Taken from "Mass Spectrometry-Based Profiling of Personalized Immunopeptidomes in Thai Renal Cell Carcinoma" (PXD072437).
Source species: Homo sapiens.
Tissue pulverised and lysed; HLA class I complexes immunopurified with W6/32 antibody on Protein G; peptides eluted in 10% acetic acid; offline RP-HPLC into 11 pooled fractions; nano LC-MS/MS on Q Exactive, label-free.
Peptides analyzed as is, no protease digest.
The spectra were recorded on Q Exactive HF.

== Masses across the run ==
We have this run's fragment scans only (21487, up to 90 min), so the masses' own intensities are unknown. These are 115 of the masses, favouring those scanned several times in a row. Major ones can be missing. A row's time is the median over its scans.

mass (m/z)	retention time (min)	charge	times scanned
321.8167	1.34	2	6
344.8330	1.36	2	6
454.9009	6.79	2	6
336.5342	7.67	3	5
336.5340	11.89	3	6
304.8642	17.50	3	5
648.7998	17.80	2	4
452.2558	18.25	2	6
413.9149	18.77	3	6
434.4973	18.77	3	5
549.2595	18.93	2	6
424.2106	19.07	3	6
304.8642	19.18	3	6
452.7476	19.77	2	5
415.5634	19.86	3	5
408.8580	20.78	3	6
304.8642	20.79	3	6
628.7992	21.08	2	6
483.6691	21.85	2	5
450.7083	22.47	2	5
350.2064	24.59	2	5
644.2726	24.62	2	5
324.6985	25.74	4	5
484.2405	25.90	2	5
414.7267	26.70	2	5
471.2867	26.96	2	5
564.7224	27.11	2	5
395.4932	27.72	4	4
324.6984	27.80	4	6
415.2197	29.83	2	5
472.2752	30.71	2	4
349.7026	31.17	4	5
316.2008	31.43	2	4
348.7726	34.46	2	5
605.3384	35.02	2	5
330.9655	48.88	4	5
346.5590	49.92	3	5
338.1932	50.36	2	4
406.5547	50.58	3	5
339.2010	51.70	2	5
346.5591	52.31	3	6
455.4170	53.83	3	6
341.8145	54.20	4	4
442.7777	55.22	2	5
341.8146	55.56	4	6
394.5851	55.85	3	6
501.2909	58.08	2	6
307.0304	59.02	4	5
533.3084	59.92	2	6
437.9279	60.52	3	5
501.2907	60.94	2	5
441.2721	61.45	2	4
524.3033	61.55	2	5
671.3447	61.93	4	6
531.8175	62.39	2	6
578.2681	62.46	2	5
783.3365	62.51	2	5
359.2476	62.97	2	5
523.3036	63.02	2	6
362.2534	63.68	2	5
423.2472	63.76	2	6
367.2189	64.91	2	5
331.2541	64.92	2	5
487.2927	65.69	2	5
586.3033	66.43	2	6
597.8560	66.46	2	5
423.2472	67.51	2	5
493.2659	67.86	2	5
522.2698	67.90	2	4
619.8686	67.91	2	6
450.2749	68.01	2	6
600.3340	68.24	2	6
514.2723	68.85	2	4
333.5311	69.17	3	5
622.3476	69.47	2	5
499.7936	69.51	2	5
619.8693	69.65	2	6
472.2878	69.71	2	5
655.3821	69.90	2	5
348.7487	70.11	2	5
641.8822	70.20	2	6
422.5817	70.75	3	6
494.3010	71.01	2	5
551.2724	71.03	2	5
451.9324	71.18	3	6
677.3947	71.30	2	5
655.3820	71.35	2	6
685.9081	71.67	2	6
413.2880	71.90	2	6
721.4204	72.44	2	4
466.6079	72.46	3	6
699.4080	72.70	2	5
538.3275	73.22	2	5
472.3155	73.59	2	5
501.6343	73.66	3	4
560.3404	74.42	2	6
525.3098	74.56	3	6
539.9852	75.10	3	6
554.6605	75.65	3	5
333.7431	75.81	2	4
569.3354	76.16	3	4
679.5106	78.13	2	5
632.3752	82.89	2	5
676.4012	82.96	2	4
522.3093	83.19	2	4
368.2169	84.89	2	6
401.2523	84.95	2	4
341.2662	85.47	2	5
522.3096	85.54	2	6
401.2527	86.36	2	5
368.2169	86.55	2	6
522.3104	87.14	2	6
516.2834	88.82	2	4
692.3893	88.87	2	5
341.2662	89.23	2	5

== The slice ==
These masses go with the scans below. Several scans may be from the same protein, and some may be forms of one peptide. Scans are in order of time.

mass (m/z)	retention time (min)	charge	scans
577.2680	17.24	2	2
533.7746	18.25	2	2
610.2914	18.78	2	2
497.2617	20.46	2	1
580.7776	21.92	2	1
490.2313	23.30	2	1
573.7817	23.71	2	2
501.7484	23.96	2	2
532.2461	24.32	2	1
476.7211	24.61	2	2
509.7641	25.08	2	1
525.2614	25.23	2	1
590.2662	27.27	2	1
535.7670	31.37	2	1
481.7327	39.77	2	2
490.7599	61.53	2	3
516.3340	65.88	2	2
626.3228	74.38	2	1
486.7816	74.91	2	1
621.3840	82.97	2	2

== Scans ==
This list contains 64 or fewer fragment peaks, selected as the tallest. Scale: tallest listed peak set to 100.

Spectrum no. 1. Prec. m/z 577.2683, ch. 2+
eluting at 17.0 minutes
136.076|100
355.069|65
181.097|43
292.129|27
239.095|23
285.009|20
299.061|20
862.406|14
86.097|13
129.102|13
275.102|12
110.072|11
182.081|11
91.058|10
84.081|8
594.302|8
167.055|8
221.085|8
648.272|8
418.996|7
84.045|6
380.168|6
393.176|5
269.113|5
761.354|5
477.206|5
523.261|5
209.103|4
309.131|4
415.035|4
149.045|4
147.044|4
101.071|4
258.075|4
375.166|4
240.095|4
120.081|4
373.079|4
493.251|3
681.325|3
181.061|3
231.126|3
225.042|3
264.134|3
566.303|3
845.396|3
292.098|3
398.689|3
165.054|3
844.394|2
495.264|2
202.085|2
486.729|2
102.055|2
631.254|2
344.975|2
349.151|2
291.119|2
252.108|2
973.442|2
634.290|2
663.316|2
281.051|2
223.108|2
Explained peaks: 182.081 is y(1) +Y; 269.113 is y(2) +S; 477.206 is y(4) +HA; 648.272 is y(6) +GN; 761.354 is y(7) +I; 862.406 is y(8) +T; 292.129 is b(2) +YQ; 393.176 is b(3) +T; 486.729 is b(9)²⁺; 844.394 is y(8)-H2O; 973.442 is y(9)-NH3; 275.102 is b(2)-NH3; 375.166 is b(3)-H2O; 398.689 is b(7)-H2O²⁺; 264.134 is a(2); 209.103 is internal HA; 252.108 is internal NH; 309.131 is internal GNH; 380.168 is internal GNHA; 84.045 is immonium Q-NH3; 86.097 is immonium L/I; 101.071 is immonium Q; 110.072 is immonium H; 136.076 is immonium Y; 845.396 is y(8)-H2O 13C
Candidate peptides:
1. YQTIGNHASY | firm
Source protein: 26S proteasome non-ATPase regulatory subunit 13 (PSMD13, Q9UNM6)

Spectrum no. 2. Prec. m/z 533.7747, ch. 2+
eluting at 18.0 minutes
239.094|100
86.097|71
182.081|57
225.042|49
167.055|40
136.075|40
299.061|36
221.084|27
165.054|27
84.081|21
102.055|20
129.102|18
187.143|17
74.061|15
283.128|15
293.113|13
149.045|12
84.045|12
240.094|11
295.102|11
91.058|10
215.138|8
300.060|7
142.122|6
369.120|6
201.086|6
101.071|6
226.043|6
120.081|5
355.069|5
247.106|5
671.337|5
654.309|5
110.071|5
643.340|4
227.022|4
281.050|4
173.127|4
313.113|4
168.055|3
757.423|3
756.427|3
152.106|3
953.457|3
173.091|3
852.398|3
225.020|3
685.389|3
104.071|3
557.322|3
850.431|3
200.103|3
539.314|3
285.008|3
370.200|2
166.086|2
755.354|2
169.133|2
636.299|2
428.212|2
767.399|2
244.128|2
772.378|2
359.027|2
Explained peaks: no ion series assigned
Candidate peptides: no reliable match

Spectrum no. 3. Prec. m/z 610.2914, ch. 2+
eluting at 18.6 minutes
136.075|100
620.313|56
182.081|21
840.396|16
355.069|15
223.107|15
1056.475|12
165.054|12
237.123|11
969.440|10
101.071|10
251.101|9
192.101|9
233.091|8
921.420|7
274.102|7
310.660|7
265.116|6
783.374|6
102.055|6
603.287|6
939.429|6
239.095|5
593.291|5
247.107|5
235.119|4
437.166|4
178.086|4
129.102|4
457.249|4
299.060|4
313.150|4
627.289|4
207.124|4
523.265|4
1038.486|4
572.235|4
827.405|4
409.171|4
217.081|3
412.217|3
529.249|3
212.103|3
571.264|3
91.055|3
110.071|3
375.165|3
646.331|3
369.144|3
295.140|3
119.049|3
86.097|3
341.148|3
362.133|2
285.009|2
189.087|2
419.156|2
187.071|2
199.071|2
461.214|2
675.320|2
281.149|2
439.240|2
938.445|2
Explained peaks: 182.081 is y(1) +Y; 281.149 is y(2) +V; 593.291 is y(5) +PNT; 827.405 is y(7) +PH; 265.116 is b(2) +YT; 627.289 is b(5) +QPH; 939.429 is b(8) +PNT; 1038.486 is b(9) +V; 938.445 is y(8)-NH3; 247.107 is b(2)-H2O; 375.165 is b(3)-H2O; 921.420 is b(8)-H2O; 461.214 is b(8)-H2O²⁺; 237.123 is a(2); 207.124 is internal PH-CO; 212.103 is internal PN; 235.119 is internal PH; 295.140 is internal PNT-H2O; 313.150 is internal PNT; 412.217 is internal PNTV; 646.331 is internal PHPNTV; 101.071 is immonium Q; 110.071 is immonium H; 136.075 is immonium Y
Candidate peptides:
1. YTQPHPNTVY | firm
Source protein: Stathmin-3 (STMN3, Q9NZ72)

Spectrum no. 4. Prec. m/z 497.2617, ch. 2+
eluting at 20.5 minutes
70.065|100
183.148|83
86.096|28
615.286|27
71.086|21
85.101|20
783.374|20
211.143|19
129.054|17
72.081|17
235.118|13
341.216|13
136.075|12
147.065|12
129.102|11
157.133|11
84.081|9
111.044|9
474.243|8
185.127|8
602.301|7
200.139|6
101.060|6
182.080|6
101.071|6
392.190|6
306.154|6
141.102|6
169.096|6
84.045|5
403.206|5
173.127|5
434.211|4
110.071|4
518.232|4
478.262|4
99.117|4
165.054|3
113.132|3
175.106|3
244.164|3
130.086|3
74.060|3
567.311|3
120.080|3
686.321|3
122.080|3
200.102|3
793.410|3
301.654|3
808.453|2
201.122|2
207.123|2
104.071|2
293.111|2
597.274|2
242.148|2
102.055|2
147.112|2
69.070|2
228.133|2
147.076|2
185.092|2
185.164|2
Explained peaks: 182.080 is y(1) +Y; 518.232 is y(4) +HAQ; 615.286 is y(5) +P; 686.321 is y(6) +A; 783.374 is y(7) +P; 392.190 is y(7)²⁺; 211.143 is b(2) +PL; 293.111 is y(2)-NH3; 183.148 is a(2); 141.102 is internal PA-CO; 169.096 is internal PA; 200.102 is internal AQ; 207.123 is internal PH-CO; 235.118 is internal PH; 306.154 is internal APH; 403.206 is internal PAPH; 434.211 is internal PHAQ; 474.243 is internal PAPHA; 602.301 is internal PAPHAQ; 70.065 is immonium P; 84.045 is immonium Q-NH3; 86.096 is immonium L/I; 101.071 is immonium Q; 110.071 is immonium H; 136.075 is immonium Y
Candidate peptides:
1. PLPAPHAQY | firm
Source protein: Probable helicase with zinc finger domain (HELZ, P42694)

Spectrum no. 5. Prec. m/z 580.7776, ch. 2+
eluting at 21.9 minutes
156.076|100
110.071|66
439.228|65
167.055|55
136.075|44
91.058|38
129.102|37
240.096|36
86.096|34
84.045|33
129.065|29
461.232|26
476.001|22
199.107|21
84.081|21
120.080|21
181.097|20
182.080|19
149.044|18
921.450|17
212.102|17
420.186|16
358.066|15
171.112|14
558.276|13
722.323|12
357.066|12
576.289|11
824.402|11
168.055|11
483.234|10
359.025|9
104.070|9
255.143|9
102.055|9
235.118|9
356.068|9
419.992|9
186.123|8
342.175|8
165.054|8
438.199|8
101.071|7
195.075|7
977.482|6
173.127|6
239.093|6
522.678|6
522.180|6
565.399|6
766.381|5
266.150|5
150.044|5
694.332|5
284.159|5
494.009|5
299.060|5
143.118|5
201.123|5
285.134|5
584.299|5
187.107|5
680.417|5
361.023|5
Explained peaks: 156.076 is y(1) +H; 255.143 is y(2) +V; 342.175 is y(3) +S; 439.228 is y(4) +P; 576.289 is y(5) +H; 824.402 is y(7) +TF; 921.450 is y(8) +P; 461.232 is y(8)²⁺; 240.096 is b(2) +(-17.03)-QQ; 438.199 is b(4) +PT; 722.323 is b(6) +FH; 558.276 is y(5)-H2O; 420.186 is b(4)-H2O; 84.045 is a(1); 212.102 is a(2); 694.332 is a(6); 171.112 is internal PT-CO; 181.097 is internal PT-H2O; 187.107 is internal SV; 199.107 is internal PT; 235.118 is internal HP; 266.150 is internal PSV-H2O; 284.159 is internal PSV; 285.134 is internal FH; 483.234 is internal PTFH; 101.071 is immonium Q; 110.071 is immonium H; 120.080 is immonium F
Candidate peptides:
1. (-17.03)-QQPTFHPSVH | firm
Source protein: Phosphatidylinositol-binding clathrin assembly protein (PICALM, Q13492)

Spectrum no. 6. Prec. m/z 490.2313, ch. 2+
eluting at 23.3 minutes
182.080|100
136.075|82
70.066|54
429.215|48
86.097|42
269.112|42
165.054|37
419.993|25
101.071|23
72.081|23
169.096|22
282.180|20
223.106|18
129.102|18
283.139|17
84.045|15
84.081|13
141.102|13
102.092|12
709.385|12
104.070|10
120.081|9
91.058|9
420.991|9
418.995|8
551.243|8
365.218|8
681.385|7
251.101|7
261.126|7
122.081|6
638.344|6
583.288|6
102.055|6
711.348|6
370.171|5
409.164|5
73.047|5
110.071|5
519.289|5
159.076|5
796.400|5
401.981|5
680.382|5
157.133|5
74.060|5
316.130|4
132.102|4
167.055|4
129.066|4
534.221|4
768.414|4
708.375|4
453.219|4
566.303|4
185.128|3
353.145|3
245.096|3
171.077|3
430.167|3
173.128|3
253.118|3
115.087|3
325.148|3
Explained peaks: 182.080 is y(1) +Y; 269.112 is y(2) +S; 551.243 is y(5) +PGQ; 169.096 is b(2) +PA; 282.180 is b(3) +I; 429.215 is b(4) +M(+15.99); 583.288 is b(6) +PG; 711.348 is b(7) +Q; 251.101 is y(2)-H2O; 534.221 is y(5)-NH3; 365.218 is b(4)-CH4SO; 519.289 is b(6)-CH4SO; 141.102 is a(2); 157.133 is internal AI-CO; 185.128 is internal AI; 245.096 is internal M(+15.99)P; 261.126 is internal IM(+15.99); 283.139 is internal PGQ; 370.171 is internal PGQS; 430.167 is internal M(+15.99)PGQ; 70.066 is immonium P; 84.045 is immonium Q-NH3; 86.097 is immonium L/I; 101.071 is immonium Q; 136.075 is immonium Y
Candidate peptides:
1. PAIM(+15.99)PGQSY | firm
Source protein: Heterogeneous nuclear ribonucleoprotein L (HNRNPL, P14866)

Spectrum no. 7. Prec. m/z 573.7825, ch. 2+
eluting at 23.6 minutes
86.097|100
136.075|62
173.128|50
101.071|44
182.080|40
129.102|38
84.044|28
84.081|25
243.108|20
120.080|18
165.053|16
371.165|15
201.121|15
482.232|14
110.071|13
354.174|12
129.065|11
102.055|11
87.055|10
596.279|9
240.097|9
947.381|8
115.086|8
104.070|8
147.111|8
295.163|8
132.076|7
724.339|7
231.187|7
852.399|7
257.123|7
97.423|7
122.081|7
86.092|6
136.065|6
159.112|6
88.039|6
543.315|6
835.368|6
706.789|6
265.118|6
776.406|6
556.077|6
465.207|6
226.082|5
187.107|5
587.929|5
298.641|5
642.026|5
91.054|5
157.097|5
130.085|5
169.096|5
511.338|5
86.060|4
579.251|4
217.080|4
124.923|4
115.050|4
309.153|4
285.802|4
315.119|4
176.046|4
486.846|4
Explained peaks: 182.080 is y(1) +Y; 295.163 is y(2) +L; 776.406 is y(7); 243.108 is b(2) +NQ; 371.165 is b(3) +Q; 596.279 is b(6) +PGA; 724.339 is b(7) +Q; 852.399 is b(8) +Q; 226.082 is b(2)-NH3; 579.251 is b(6)-NH3; 835.368 is b(8)-NH3; 87.055 is a(1); 257.123 is internal GAQ; 354.174 is internal QQP; 482.232 is internal PGAQQ; 84.044 is immonium Q-NH3; 86.097 is immonium L/I; 101.071 is immonium Q; 136.075 is immonium Y
Candidate peptides:
1. NQQPGAQQLY | firm
Source protein: Protein transport protein Sec24B (SEC24B, O95487)

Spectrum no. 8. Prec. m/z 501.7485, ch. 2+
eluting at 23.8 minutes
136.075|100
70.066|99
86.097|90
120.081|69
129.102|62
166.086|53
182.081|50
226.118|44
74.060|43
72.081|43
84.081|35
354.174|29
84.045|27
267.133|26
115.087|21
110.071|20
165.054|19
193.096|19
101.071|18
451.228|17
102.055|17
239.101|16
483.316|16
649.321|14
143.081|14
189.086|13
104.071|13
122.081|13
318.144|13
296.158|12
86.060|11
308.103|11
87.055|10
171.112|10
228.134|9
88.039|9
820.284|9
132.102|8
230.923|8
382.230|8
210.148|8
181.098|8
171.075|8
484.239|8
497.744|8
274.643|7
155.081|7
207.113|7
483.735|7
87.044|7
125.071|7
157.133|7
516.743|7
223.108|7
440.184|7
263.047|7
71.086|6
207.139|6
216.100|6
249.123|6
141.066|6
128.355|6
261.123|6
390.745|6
Explained peaks: 166.086 is y(1) +F; 267.133 is y(2) +T; 226.118 is b(2) +PQ; 354.174 is b(3) +Q; 451.228 is b(4) +P; 249.123 is y(2)-H2O; 296.158 is internal PPT; 484.239 is internal PPTST; 70.066 is immonium P; 74.060 is immonium T; 84.045 is immonium Q-NH3; 101.071 is immonium Q; 120.081 is immonium F
Candidate peptides:
1. PQQPPTSTF | firm
Source protein: Nuclear receptor corepressor 1 (NCOR1, O75376)

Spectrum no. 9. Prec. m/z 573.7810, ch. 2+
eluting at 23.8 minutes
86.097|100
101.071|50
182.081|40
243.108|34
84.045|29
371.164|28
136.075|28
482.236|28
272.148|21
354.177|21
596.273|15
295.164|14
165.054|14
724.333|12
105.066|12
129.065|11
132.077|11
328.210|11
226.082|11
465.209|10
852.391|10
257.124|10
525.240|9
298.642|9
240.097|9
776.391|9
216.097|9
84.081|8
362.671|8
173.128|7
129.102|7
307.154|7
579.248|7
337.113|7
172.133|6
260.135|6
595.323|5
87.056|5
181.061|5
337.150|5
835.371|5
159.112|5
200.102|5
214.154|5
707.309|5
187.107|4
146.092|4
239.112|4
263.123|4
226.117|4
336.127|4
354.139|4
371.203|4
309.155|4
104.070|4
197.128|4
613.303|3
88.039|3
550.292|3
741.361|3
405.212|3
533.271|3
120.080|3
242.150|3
The same precursor as scan 7 and at about the same time. Recurring here: scan 7's b(2), b(3), b(6), b(7), b(8), y(1), y(2) and y(7).
Explained peaks: 182.081 is y(1) +Y; 295.164 is y(2) +L; 776.391 is y(7); 243.108 is b(2) +NQ; 371.164 is b(3) +Q; 525.240 is b(5) +PG; 596.273 is b(6) +A; 724.333 is b(7) +Q; 852.391 is b(8) +Q; 405.212 is y(3)-H2O; 533.271 is y(4)-H2O; 226.082 is b(2)-NH3; 354.139 is b(3)-NH3; 579.248 is b(6)-NH3; 707.309 is b(7)-NH3; 835.371 is b(8)-NH3; 87.056 is a(1); 129.065 is internal GA; 200.102 is internal AQ; 214.154 is internal QL-CO; 226.117 is internal QP; 242.150 is internal QL; 257.124 is internal QQ; 354.177 is internal QQP; 482.236 is internal PGAQQ; 595.323 is internal PGAQQL; 84.045 is immonium Q-NH3; 86.097 is immonium L/I; 101.071 is immonium Q; 136.075 is immonium Y
Candidate peptides:
1. NQQPGAQQLY | firm
Source protein: Protein transport protein Sec24B (SEC24B, O95487)

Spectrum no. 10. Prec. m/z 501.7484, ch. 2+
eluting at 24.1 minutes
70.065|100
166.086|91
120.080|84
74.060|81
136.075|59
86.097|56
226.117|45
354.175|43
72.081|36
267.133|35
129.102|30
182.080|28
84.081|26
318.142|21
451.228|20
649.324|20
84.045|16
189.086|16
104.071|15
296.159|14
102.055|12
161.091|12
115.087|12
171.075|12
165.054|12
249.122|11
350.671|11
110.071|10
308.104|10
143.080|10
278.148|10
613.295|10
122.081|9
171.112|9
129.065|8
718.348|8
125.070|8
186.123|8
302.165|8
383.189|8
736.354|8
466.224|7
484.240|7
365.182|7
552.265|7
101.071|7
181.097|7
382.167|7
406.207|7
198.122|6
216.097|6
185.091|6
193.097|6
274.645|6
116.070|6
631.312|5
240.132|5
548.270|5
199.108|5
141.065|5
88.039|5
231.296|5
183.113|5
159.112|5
Same precursor as scan 8 and at about the same time. Shared peaks include scan 8's b(2), b(3), b(4), y(1) and y(2).
Explained peaks: 166.086 is y(1) +F; 267.133 is y(2) +T; 552.265 is y(5) +PTS; 226.117 is b(2) +PQ; 354.175 is b(3) +Q; 451.228 is b(4) +P; 649.324 is b(6) +PT; 736.354 is b(7) +S; 249.122 is y(2)-H2O; 631.312 is b(6)-H2O; 718.348 is b(7)-H2O; 198.122 is a(2); 161.091 is internal TS-CO; 171.075 is internal TS-H2O; 171.112 is internal PT-CO; 181.097 is internal PT-H2O; 189.086 is internal TS; 199.108 is internal PT; 278.148 is internal PPT-H2O; 296.159 is internal PPT; 383.189 is internal PPTS; 484.240 is internal PPTST; 70.065 is immonium P; 74.060 is immonium T; 84.045 is immonium Q-NH3; 101.071 is immonium Q; 120.080 is immonium F
Candidate peptides:
1. PQQPPTSTF | firm
Source protein: Nuclear receptor corepressor 1 (NCOR1, O75376)

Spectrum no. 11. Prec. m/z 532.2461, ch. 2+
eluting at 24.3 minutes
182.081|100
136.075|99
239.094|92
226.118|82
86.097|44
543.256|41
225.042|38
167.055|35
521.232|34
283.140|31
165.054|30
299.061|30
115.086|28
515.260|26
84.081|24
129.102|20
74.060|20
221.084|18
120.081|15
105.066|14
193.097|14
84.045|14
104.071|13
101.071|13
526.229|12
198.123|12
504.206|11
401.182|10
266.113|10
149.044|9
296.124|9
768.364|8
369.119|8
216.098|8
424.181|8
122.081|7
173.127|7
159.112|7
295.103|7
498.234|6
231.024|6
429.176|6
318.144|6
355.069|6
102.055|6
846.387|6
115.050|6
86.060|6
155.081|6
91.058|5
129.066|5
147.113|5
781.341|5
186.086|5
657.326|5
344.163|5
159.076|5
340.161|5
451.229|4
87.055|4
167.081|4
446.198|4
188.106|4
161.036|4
Explained peaks: 182.081 is y(1) +Y; 296.124 is y(3) +GG; 424.181 is y(4) +Q; 521.232 is y(5) +P; 781.341 is y(7) +PY; 226.118 is b(2) +PQ; 283.140 is b(3) +G; 543.256 is b(5) +PY; 768.364 is b(7) +PQ; 504.206 is y(5)-NH3; 266.113 is b(3)-NH3; 526.229 is b(5)-NH3; 198.123 is a(2); 515.260 is a(5); 87.055 is internal GG-CO; 115.050 is internal GG; 155.081 is internal GP; 186.086 is internal QG; 318.144 is internal GPY; 340.161 is internal PQGG; 446.198 is internal QGPY; 84.045 is immonium Q-NH3; 101.071 is immonium Q; 136.075 is immonium Y
Candidate peptides:
1. PQGPYPQGGY | firm
Source protein: Protein lifeguard 1 (GRINA, Q7Z429)

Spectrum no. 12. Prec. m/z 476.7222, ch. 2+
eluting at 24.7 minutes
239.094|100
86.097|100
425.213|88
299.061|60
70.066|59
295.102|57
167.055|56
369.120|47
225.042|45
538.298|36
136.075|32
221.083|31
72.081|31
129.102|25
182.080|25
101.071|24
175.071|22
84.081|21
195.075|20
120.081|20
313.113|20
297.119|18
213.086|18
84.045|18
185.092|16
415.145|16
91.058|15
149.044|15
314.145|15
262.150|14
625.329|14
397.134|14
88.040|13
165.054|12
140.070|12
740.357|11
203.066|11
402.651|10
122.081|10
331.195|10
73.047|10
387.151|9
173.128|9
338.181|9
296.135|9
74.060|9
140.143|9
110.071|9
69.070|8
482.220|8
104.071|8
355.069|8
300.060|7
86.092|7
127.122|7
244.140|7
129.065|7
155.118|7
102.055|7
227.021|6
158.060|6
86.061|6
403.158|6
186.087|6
Explained peaks: 182.080 is y(1) +Y; 338.181 is y(2) +R; 425.213 is y(3) +S; 538.298 is y(4) +I; 625.329 is y(5) +S; 740.357 is y(6) +D; 213.086 is b(2) +(-17.03)-QT; 415.145 is b(4) +DS; 195.075 is b(2)-H2O; 397.134 is b(4)-H2O; 84.045 is a(1); 185.092 is a(2); 387.151 is a(4); 74.060 is immonium T; 86.097 is immonium L/I; 88.040 is immonium D; 101.071 is immonium Q; 136.075 is immonium Y
Candidate peptides:
1. (-17.03)-QTDSISRY | firm
Source protein: Protein phosphatase 1 regulatory subunit 12A (PPP1R12A, O14974)

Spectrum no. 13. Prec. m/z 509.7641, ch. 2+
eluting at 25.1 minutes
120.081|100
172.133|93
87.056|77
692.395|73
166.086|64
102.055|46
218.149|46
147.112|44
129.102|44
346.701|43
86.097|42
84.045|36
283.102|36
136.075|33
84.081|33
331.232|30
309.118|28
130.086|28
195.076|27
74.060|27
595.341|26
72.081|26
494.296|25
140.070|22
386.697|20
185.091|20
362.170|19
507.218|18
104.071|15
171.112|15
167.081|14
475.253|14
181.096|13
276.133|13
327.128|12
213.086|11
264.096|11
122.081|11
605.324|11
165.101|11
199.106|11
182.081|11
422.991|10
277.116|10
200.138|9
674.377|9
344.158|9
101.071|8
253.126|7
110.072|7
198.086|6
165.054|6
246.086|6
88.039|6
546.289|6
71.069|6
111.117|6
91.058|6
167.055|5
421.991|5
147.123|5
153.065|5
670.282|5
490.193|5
Explained peaks: 147.112 is y(1) +K; 218.149 is y(2) +A; 331.232 is y(3) +L; 494.296 is y(4) +Y; 595.341 is y(5) +T; 692.395 is y(6) +P; 346.701 is y(6)²⁺; 213.086 is b(2) +(-17.03)-QT; 327.128 is b(3) +N; 129.102 is y(1)-H2O; 130.086 is y(1)-NH3; 200.138 is y(2)-H2O; 674.377 is y(6)-H2O; 195.076 is b(2)-H2O; 309.118 is b(3)-H2O; 507.218 is b(5)-H2O; 670.282 is b(6)-H2O; 84.045 is a(1); 185.091 is a(2); 344.158 is internal PTY-H2O; 362.170 is internal PTY; 475.253 is internal PTYL; 546.289 is internal PTYLA; 74.060 is immonium T; 84.081 is immonium K-NH3; 86.097 is immonium L/I; 87.056 is immonium N; 101.071 is immonium Q; 136.075 is immonium Y
Candidate peptides:
1. (-17.03)-QTNPTYLAK | firm
Source protein: Ras GTPase-activating-like protein IQGAP1 (IQGAP1, P46940)

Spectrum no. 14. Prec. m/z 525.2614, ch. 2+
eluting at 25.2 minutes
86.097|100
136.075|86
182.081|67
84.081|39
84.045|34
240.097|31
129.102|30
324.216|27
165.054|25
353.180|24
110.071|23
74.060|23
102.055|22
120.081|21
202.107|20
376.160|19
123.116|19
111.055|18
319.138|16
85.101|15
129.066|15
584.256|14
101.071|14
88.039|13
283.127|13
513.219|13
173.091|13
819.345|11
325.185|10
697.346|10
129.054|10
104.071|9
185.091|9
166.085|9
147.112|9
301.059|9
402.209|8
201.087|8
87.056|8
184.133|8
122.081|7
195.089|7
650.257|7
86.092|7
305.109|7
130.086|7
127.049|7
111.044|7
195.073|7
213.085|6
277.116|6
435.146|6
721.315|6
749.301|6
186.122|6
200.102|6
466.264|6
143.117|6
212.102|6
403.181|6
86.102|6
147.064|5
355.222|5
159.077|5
Explained peaks: 182.081 is y(1) +Y; 319.138 is y(2) +H; 376.160 is y(3) +G; 513.219 is y(4) +H; 584.256 is y(5) +A; 697.346 is y(6) +L; 240.097 is b(2) +(-17.03)-QQ; 353.180 is b(3) +L; 466.264 is b(4) +L; 84.045 is a(1); 212.102 is a(2); 325.185 is a(3); 195.089 is internal HG; 403.181 is internal AHGH; 86.097 is immonium L/I; 101.071 is immonium Q; 110.071 is immonium H; 136.075 is immonium Y
Candidate peptides:
1. (-17.03)-QQLLAHGHY | firm
Source protein: Spectrin alpha chain, non-erythrocytic 1 (SPTAN1, Q13813)

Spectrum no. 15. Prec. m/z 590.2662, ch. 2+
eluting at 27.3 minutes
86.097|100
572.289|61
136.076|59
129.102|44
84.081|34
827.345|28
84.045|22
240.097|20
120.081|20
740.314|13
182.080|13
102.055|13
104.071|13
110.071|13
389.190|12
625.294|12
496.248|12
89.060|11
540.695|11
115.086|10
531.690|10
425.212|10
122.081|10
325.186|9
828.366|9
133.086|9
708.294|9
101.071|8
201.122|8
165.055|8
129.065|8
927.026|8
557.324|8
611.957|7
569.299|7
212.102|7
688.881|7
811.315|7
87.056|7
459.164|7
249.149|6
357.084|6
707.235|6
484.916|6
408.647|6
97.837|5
Explained peaks: 182.080 is y(1) +Y; 425.212 is y(3) +SR; 496.248 is y(4) +A; 625.294 is y(5) +E; 740.314 is y(6) +D; 827.345 is y(7) +S; 240.097 is b(2) +(-17.03)-QQ; 84.045 is a(1); 212.102 is a(2); 325.186 is a(3); 201.122 is internal IS; 86.097 is immonium L/I; 101.071 is immonium Q; 102.055 is immonium E; 136.076 is immonium Y
Candidate peptides:
1. (-17.03)-QQISDEASRY | firm
Source protein: Ubiquitin carboxyl-terminal hydrolase 9X (USP9X, Q93008)

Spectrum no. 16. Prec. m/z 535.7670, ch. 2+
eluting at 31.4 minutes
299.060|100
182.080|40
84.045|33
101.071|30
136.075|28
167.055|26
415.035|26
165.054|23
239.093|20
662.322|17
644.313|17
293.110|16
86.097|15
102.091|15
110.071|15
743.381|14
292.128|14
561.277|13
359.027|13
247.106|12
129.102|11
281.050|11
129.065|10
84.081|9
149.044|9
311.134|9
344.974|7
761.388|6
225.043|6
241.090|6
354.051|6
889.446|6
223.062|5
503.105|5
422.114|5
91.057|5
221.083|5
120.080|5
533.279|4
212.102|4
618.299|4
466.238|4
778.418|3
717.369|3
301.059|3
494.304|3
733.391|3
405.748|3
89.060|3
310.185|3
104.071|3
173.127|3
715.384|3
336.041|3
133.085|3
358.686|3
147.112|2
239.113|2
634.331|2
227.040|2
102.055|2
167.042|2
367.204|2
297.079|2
Explained peaks: 182.080 is y(1) +Y; 311.134 is b(3) +(-17.03)-QQA; 561.277 is b(5) +LH; 662.322 is b(6) +T; 761.388 is b(7) +V; 889.446 is b(8) +Q; 292.128 is y(2)-H2O; 293.110 is y(2)-NH3; 644.313 is b(6)-H2O; 743.381 is b(7)-H2O; 84.045 is a(1); 212.102 is a(2); 533.279 is a(5); 634.331 is a(6); 733.391 is a(7); 466.238 is internal HTVQ; 86.097 is immonium L/I; 101.071 is immonium Q; 110.071 is immonium H; 136.075 is immonium Y
Candidate peptides:
1. (-17.03)-QQALHTVQY | firm
Source protein: Nucleoporin NUP188 (NUP188, Q5SRE5)

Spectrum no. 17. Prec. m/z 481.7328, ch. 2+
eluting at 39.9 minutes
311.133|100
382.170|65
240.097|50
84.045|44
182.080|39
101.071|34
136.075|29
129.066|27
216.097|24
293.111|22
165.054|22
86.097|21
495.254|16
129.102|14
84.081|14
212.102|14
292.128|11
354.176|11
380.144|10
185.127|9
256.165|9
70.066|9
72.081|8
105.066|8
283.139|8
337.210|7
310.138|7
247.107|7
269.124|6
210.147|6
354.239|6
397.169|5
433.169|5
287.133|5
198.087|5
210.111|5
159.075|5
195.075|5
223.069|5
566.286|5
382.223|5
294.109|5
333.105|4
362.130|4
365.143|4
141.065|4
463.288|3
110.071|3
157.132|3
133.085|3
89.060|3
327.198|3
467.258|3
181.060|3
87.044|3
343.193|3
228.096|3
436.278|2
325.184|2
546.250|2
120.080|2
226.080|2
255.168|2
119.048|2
Explained peaks: 182.080 is y(1) +Y; 310.138 is y(2) +Q; 397.169 is y(3) +S; 240.097 is b(2) +(-17.03)-QQ; 311.133 is b(3) +A; 382.170 is b(4) +A; 495.254 is b(5) +L; 566.286 is b(6) +A; 292.128 is y(2)-H2O; 293.111 is y(2)-NH3; 380.144 is y(3)-NH3; 223.069 is b(2)-NH3; 294.109 is b(3)-NH3; 365.143 is b(4)-NH3; 84.045 is a(1); 212.102 is a(2); 283.139 is a(3); 354.176 is a(4); 467.258 is a(5); 141.065 is internal AS-H2O; 157.132 is internal AL-CO; 159.075 is internal AS; 185.127 is internal AL; 198.087 is internal SQ-H2O; 216.097 is internal SQ; 256.165 is internal AAL; 269.124 is internal ASQ-H2O; 287.133 is internal ASQ; 327.198 is internal AALA; 343.193 is internal ALAS; 86.097 is immonium L/I; 101.071 is immonium Q; 136.075 is immonium Y
Candidate peptides:
1. (-17.03)-QQAALASQY | firm
Source protein: Protein PRRC2C (PRRC2C, Q9Y520)

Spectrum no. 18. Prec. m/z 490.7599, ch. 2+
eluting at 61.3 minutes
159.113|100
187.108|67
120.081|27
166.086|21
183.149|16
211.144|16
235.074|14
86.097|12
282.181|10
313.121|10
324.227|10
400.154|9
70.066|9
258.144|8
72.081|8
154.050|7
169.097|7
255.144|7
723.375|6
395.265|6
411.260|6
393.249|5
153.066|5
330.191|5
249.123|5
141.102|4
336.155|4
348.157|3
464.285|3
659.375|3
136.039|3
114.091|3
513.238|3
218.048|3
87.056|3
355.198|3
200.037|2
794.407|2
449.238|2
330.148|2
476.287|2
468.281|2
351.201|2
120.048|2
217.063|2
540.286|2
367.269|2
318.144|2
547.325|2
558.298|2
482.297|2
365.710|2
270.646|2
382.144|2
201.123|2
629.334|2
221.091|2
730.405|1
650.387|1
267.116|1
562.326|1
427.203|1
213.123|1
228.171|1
Explained peaks: 166.086 is y(1) +F; 313.121 is y(2) +M(+15.99); 400.154 is y(3) +S; 513.238 is y(4) +L; 723.375 is y(6) +PI; 794.407 is y(7) +A; 187.108 is b(2) +SV; 258.144 is b(3) +A; 355.198 is b(4) +P; 468.281 is b(5) +I; 249.123 is y(2)-CH4SO; 336.155 is y(3)-CH4SO; 382.144 is y(3)-H2O; 449.238 is y(4)-CH4SO; 562.326 is y(5)-CH4SO; 659.375 is y(6)-CH4SO; 730.405 is y(7)-CH4SO; 169.097 is b(2)-H2O; 650.387 is b(7)-H2O; 159.113 is a(2); 183.149 is internal PI-CO; 201.123 is internal LS; 211.144 is internal PI; 217.063 is internal SM(+15.99)-H2O; 235.074 is internal SM(+15.99); 282.181 is internal API; 324.227 is internal PIL; 330.148 is internal LSM(+15.99)-H2O; 348.157 is internal LSM(+15.99); 395.265 is internal APIL; 411.260 is internal PILS; 558.298 is internal PILSM(+15.99); 70.066 is immonium P; 72.081 is immonium V; 86.097 is immonium L/I; 120.081 is immonium F
Candidate peptides:
1. SVAPILSM(+15.99)F | firm
Source protein: Solute carrier family 12 member 7 (SLC12A7, Q9Y666)

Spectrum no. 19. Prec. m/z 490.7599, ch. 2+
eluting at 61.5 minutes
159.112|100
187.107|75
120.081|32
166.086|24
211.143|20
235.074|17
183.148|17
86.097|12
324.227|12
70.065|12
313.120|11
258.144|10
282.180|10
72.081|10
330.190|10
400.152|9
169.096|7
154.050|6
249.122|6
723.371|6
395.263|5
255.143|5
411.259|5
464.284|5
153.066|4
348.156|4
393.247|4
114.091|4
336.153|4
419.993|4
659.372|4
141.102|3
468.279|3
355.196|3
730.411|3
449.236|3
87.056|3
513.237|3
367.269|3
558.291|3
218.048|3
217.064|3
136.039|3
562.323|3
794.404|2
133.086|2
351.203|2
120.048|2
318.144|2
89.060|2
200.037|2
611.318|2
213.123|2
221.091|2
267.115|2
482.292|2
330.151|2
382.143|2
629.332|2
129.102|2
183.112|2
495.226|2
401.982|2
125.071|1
Same precursor as scan 18 and at about the same time. The peaks in common include scan 18's b(4), b(5), y(1), y(2), y(3), y(4), y(6) and y(7).
Explained peaks: 166.086 is y(1) +F; 313.120 is y(2) +M(+15.99); 400.152 is y(3) +S; 513.237 is y(4) +L; 723.371 is y(6) +PI; 794.404 is y(7) +A; 187.107 is b(2) +SV; 258.144 is b(3) +A; 355.196 is b(4) +P; 468.279 is b(5) +I; 249.122 is y(2)-CH4SO; 336.153 is y(3)-CH4SO; 382.143 is y(3)-H2O; 449.236 is y(4)-CH4SO; 495.226 is y(4)-H2O; 562.323 is y(5)-CH4SO; 659.372 is y(6)-CH4SO; 730.411 is y(7)-CH4SO; 169.096 is b(2)-H2O; 159.112 is a(2); 183.148 is internal PI-CO; 211.143 is internal PI; 217.064 is internal SM(+15.99)-H2O; 235.074 is internal SM(+15.99); 282.180 is internal API; 324.227 is internal PIL; 330.151 is internal LSM(+15.99)-H2O; 348.156 is internal LSM(+15.99); 395.263 is internal APIL; 411.259 is internal PILS; 558.291 is internal PILSM(+15.99); 70.065 is immonium P; 72.081 is immonium V; 86.097 is immonium L/I; 120.081 is immonium F
Candidate peptides:
1. SVAPILSM(+15.99)F | firm
Source protein: Solute carrier family 12 member 7 (SLC12A7, Q9Y666)

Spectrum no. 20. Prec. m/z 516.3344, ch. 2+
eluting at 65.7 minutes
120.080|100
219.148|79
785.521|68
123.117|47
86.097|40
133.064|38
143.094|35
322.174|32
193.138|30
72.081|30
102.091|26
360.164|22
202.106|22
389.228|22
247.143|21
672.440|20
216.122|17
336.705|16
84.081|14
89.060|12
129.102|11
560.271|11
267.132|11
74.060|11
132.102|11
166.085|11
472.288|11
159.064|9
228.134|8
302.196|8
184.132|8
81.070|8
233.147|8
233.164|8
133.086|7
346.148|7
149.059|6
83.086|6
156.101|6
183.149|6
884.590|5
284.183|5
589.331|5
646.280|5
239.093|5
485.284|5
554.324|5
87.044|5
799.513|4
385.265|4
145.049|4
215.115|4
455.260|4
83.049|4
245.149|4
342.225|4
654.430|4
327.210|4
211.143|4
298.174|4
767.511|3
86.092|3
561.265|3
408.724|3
Explained peaks: 132.102 is y(1) +L; 233.147 is y(2) +T; 672.440 is y(6); 785.521 is y(7) +L; 884.590 is y(8) +V; 247.143 is b(2) +FV; 799.513 is b(7); 654.430 is y(6)-H2O; 767.511 is y(7)-H2O; 219.148 is a(2); 327.210 is internal LGR; 72.081 is immonium V; 74.060 is immonium T; 86.097 is immonium L/I; 120.080 is immonium F
Candidate peptides:
1. FVLGRLLTL | firm
Source protein: Translocating chain-associated membrane protein 1 (TRAM1, Q15629)

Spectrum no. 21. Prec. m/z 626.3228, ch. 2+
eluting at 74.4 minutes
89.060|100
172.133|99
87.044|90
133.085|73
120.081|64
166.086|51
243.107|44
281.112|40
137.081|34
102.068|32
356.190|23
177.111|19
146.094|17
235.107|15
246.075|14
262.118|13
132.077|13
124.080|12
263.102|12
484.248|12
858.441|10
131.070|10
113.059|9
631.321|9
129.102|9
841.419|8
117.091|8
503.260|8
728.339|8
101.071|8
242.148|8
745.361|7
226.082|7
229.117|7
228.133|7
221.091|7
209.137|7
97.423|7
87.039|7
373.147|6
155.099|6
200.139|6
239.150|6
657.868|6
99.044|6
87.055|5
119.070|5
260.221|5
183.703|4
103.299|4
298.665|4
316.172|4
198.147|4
Explained peaks: 166.086 is y(1) +F; 281.112 is y(2) +D; 243.107 is b(2) +NQ; 356.190 is b(3) +I; 484.248 is b(4) +Q; 631.321 is b(5) +F; 745.361 is b(6) +N; 858.441 is b(7) +L; 263.102 is y(2)-H2O; 226.082 is b(2)-NH3; 728.339 is b(6)-NH3; 841.419 is b(7)-NH3; 87.055 is a(1); 503.260 is internal IQFN; 101.071 is immonium Q; 120.081 is immonium F
Candidate peptides:
1. NQIQFNLLDF | firm
Source protein: Cilia- and flagella-associated protein 20 (CFAP20, Q9Y6A4)

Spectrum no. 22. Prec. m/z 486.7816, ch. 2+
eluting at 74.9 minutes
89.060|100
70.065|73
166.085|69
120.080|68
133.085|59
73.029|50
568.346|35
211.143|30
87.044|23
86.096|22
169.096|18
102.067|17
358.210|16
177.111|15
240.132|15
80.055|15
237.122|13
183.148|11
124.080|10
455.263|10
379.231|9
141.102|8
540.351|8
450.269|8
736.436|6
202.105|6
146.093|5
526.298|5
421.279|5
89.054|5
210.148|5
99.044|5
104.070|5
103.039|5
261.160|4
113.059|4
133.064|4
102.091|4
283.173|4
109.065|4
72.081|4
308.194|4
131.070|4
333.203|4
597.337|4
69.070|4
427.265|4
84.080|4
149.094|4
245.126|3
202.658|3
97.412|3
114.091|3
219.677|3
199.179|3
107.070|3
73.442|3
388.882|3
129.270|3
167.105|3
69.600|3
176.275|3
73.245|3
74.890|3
Explained peaks: 166.085 is y(1) +F; 237.122 is y(2) +A; 211.143 is b(2) +PL; 358.210 is b(3) +F; 455.263 is b(4) +P; 568.346 is b(5) +L; 736.436 is b(7) +PA; 183.148 is a(2); 427.265 is a(4); 540.351 is a(5); 141.102 is internal PA-CO; 169.096 is internal PA; 240.132 is internal PAA; 245.126 is internal FP; 261.160 is internal LF; 308.194 is internal PLP; 379.231 is internal PLPA; 450.269 is internal PLPAA; 70.065 is immonium P; 86.096 is immonium L/I; 120.080 is immonium F
Candidate peptides:
1. PLFPLPAAF | good
Source protein: NFU1 iron-sulfur cluster scaffold homolog, mitochondrial (NFU1, Q9UMS0)

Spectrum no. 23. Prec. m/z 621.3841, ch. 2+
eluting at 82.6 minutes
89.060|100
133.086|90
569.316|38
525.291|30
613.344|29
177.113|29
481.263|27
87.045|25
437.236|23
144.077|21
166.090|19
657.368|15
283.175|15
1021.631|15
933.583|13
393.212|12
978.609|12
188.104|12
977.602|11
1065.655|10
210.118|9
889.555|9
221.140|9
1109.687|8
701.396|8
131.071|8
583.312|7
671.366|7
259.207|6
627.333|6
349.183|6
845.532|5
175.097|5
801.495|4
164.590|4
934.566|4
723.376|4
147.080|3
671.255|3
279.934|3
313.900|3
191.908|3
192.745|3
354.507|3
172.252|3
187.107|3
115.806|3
Explained peaks: no ion series assigned
Candidate peptides: unknown

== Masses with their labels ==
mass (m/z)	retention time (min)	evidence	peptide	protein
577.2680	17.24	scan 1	YQTIGNHASY	PSMD13
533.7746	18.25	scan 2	unassigned	-
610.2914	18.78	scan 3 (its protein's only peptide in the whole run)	YTQPHPNTVY	STMN3 (rests on one peptide)
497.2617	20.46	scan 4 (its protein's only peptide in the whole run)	PLPAPHAQY	HELZ (rests on one peptide)
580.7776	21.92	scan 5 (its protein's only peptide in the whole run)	(-17.03)-QQPTFHPSVH	PICALM (rests on one peptide)
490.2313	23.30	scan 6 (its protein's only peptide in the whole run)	PAIM(+15.99)PGQSY	HNRNPL (rests on one peptide)
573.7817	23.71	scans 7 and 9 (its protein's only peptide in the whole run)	NQQPGAQQLY	SEC24B (rests on one peptide)
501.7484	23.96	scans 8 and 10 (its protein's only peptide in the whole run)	PQQPPTSTF	NCOR1 (rests on one peptide)
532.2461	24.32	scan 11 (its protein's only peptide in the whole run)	PQGPYPQGGY	GRINA (rests on one peptide)
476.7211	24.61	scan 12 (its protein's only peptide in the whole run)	(-17.03)-QTDSISRY	PPP1R12A (rests on one peptide)
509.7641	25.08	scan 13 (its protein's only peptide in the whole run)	(-17.03)-QTNPTYLAK	IQGAP1 (rests on one peptide)
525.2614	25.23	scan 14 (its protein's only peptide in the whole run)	(-17.03)-QQLLAHGHY	SPTAN1 (rests on one peptide)
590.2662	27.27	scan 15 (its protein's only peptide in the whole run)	(-17.03)-QQISDEASRY	USP9X (rests on one peptide)
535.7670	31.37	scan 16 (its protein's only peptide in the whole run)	(-17.03)-QQALHTVQY	NUP188 (rests on one peptide)
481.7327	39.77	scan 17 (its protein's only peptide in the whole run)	(-17.03)-QQAALASQY	PRRC2C (rests on one peptide)
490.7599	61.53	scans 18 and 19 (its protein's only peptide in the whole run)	SVAPILSM(+15.99)F	SLC12A7 (rests on one peptide)
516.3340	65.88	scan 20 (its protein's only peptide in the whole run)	FVLGRLLTL	TRAM1 (rests on one peptide)
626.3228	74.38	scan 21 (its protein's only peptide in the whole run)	NQIQFNLLDF	CFAP20 (rests on one peptide)
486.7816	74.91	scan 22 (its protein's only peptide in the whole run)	PLFPLPAAF	NFU1 (rests on one peptide)
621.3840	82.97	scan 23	likely an ethoxylated polymer, one of a series 44.026 Da apart in neutral mass	-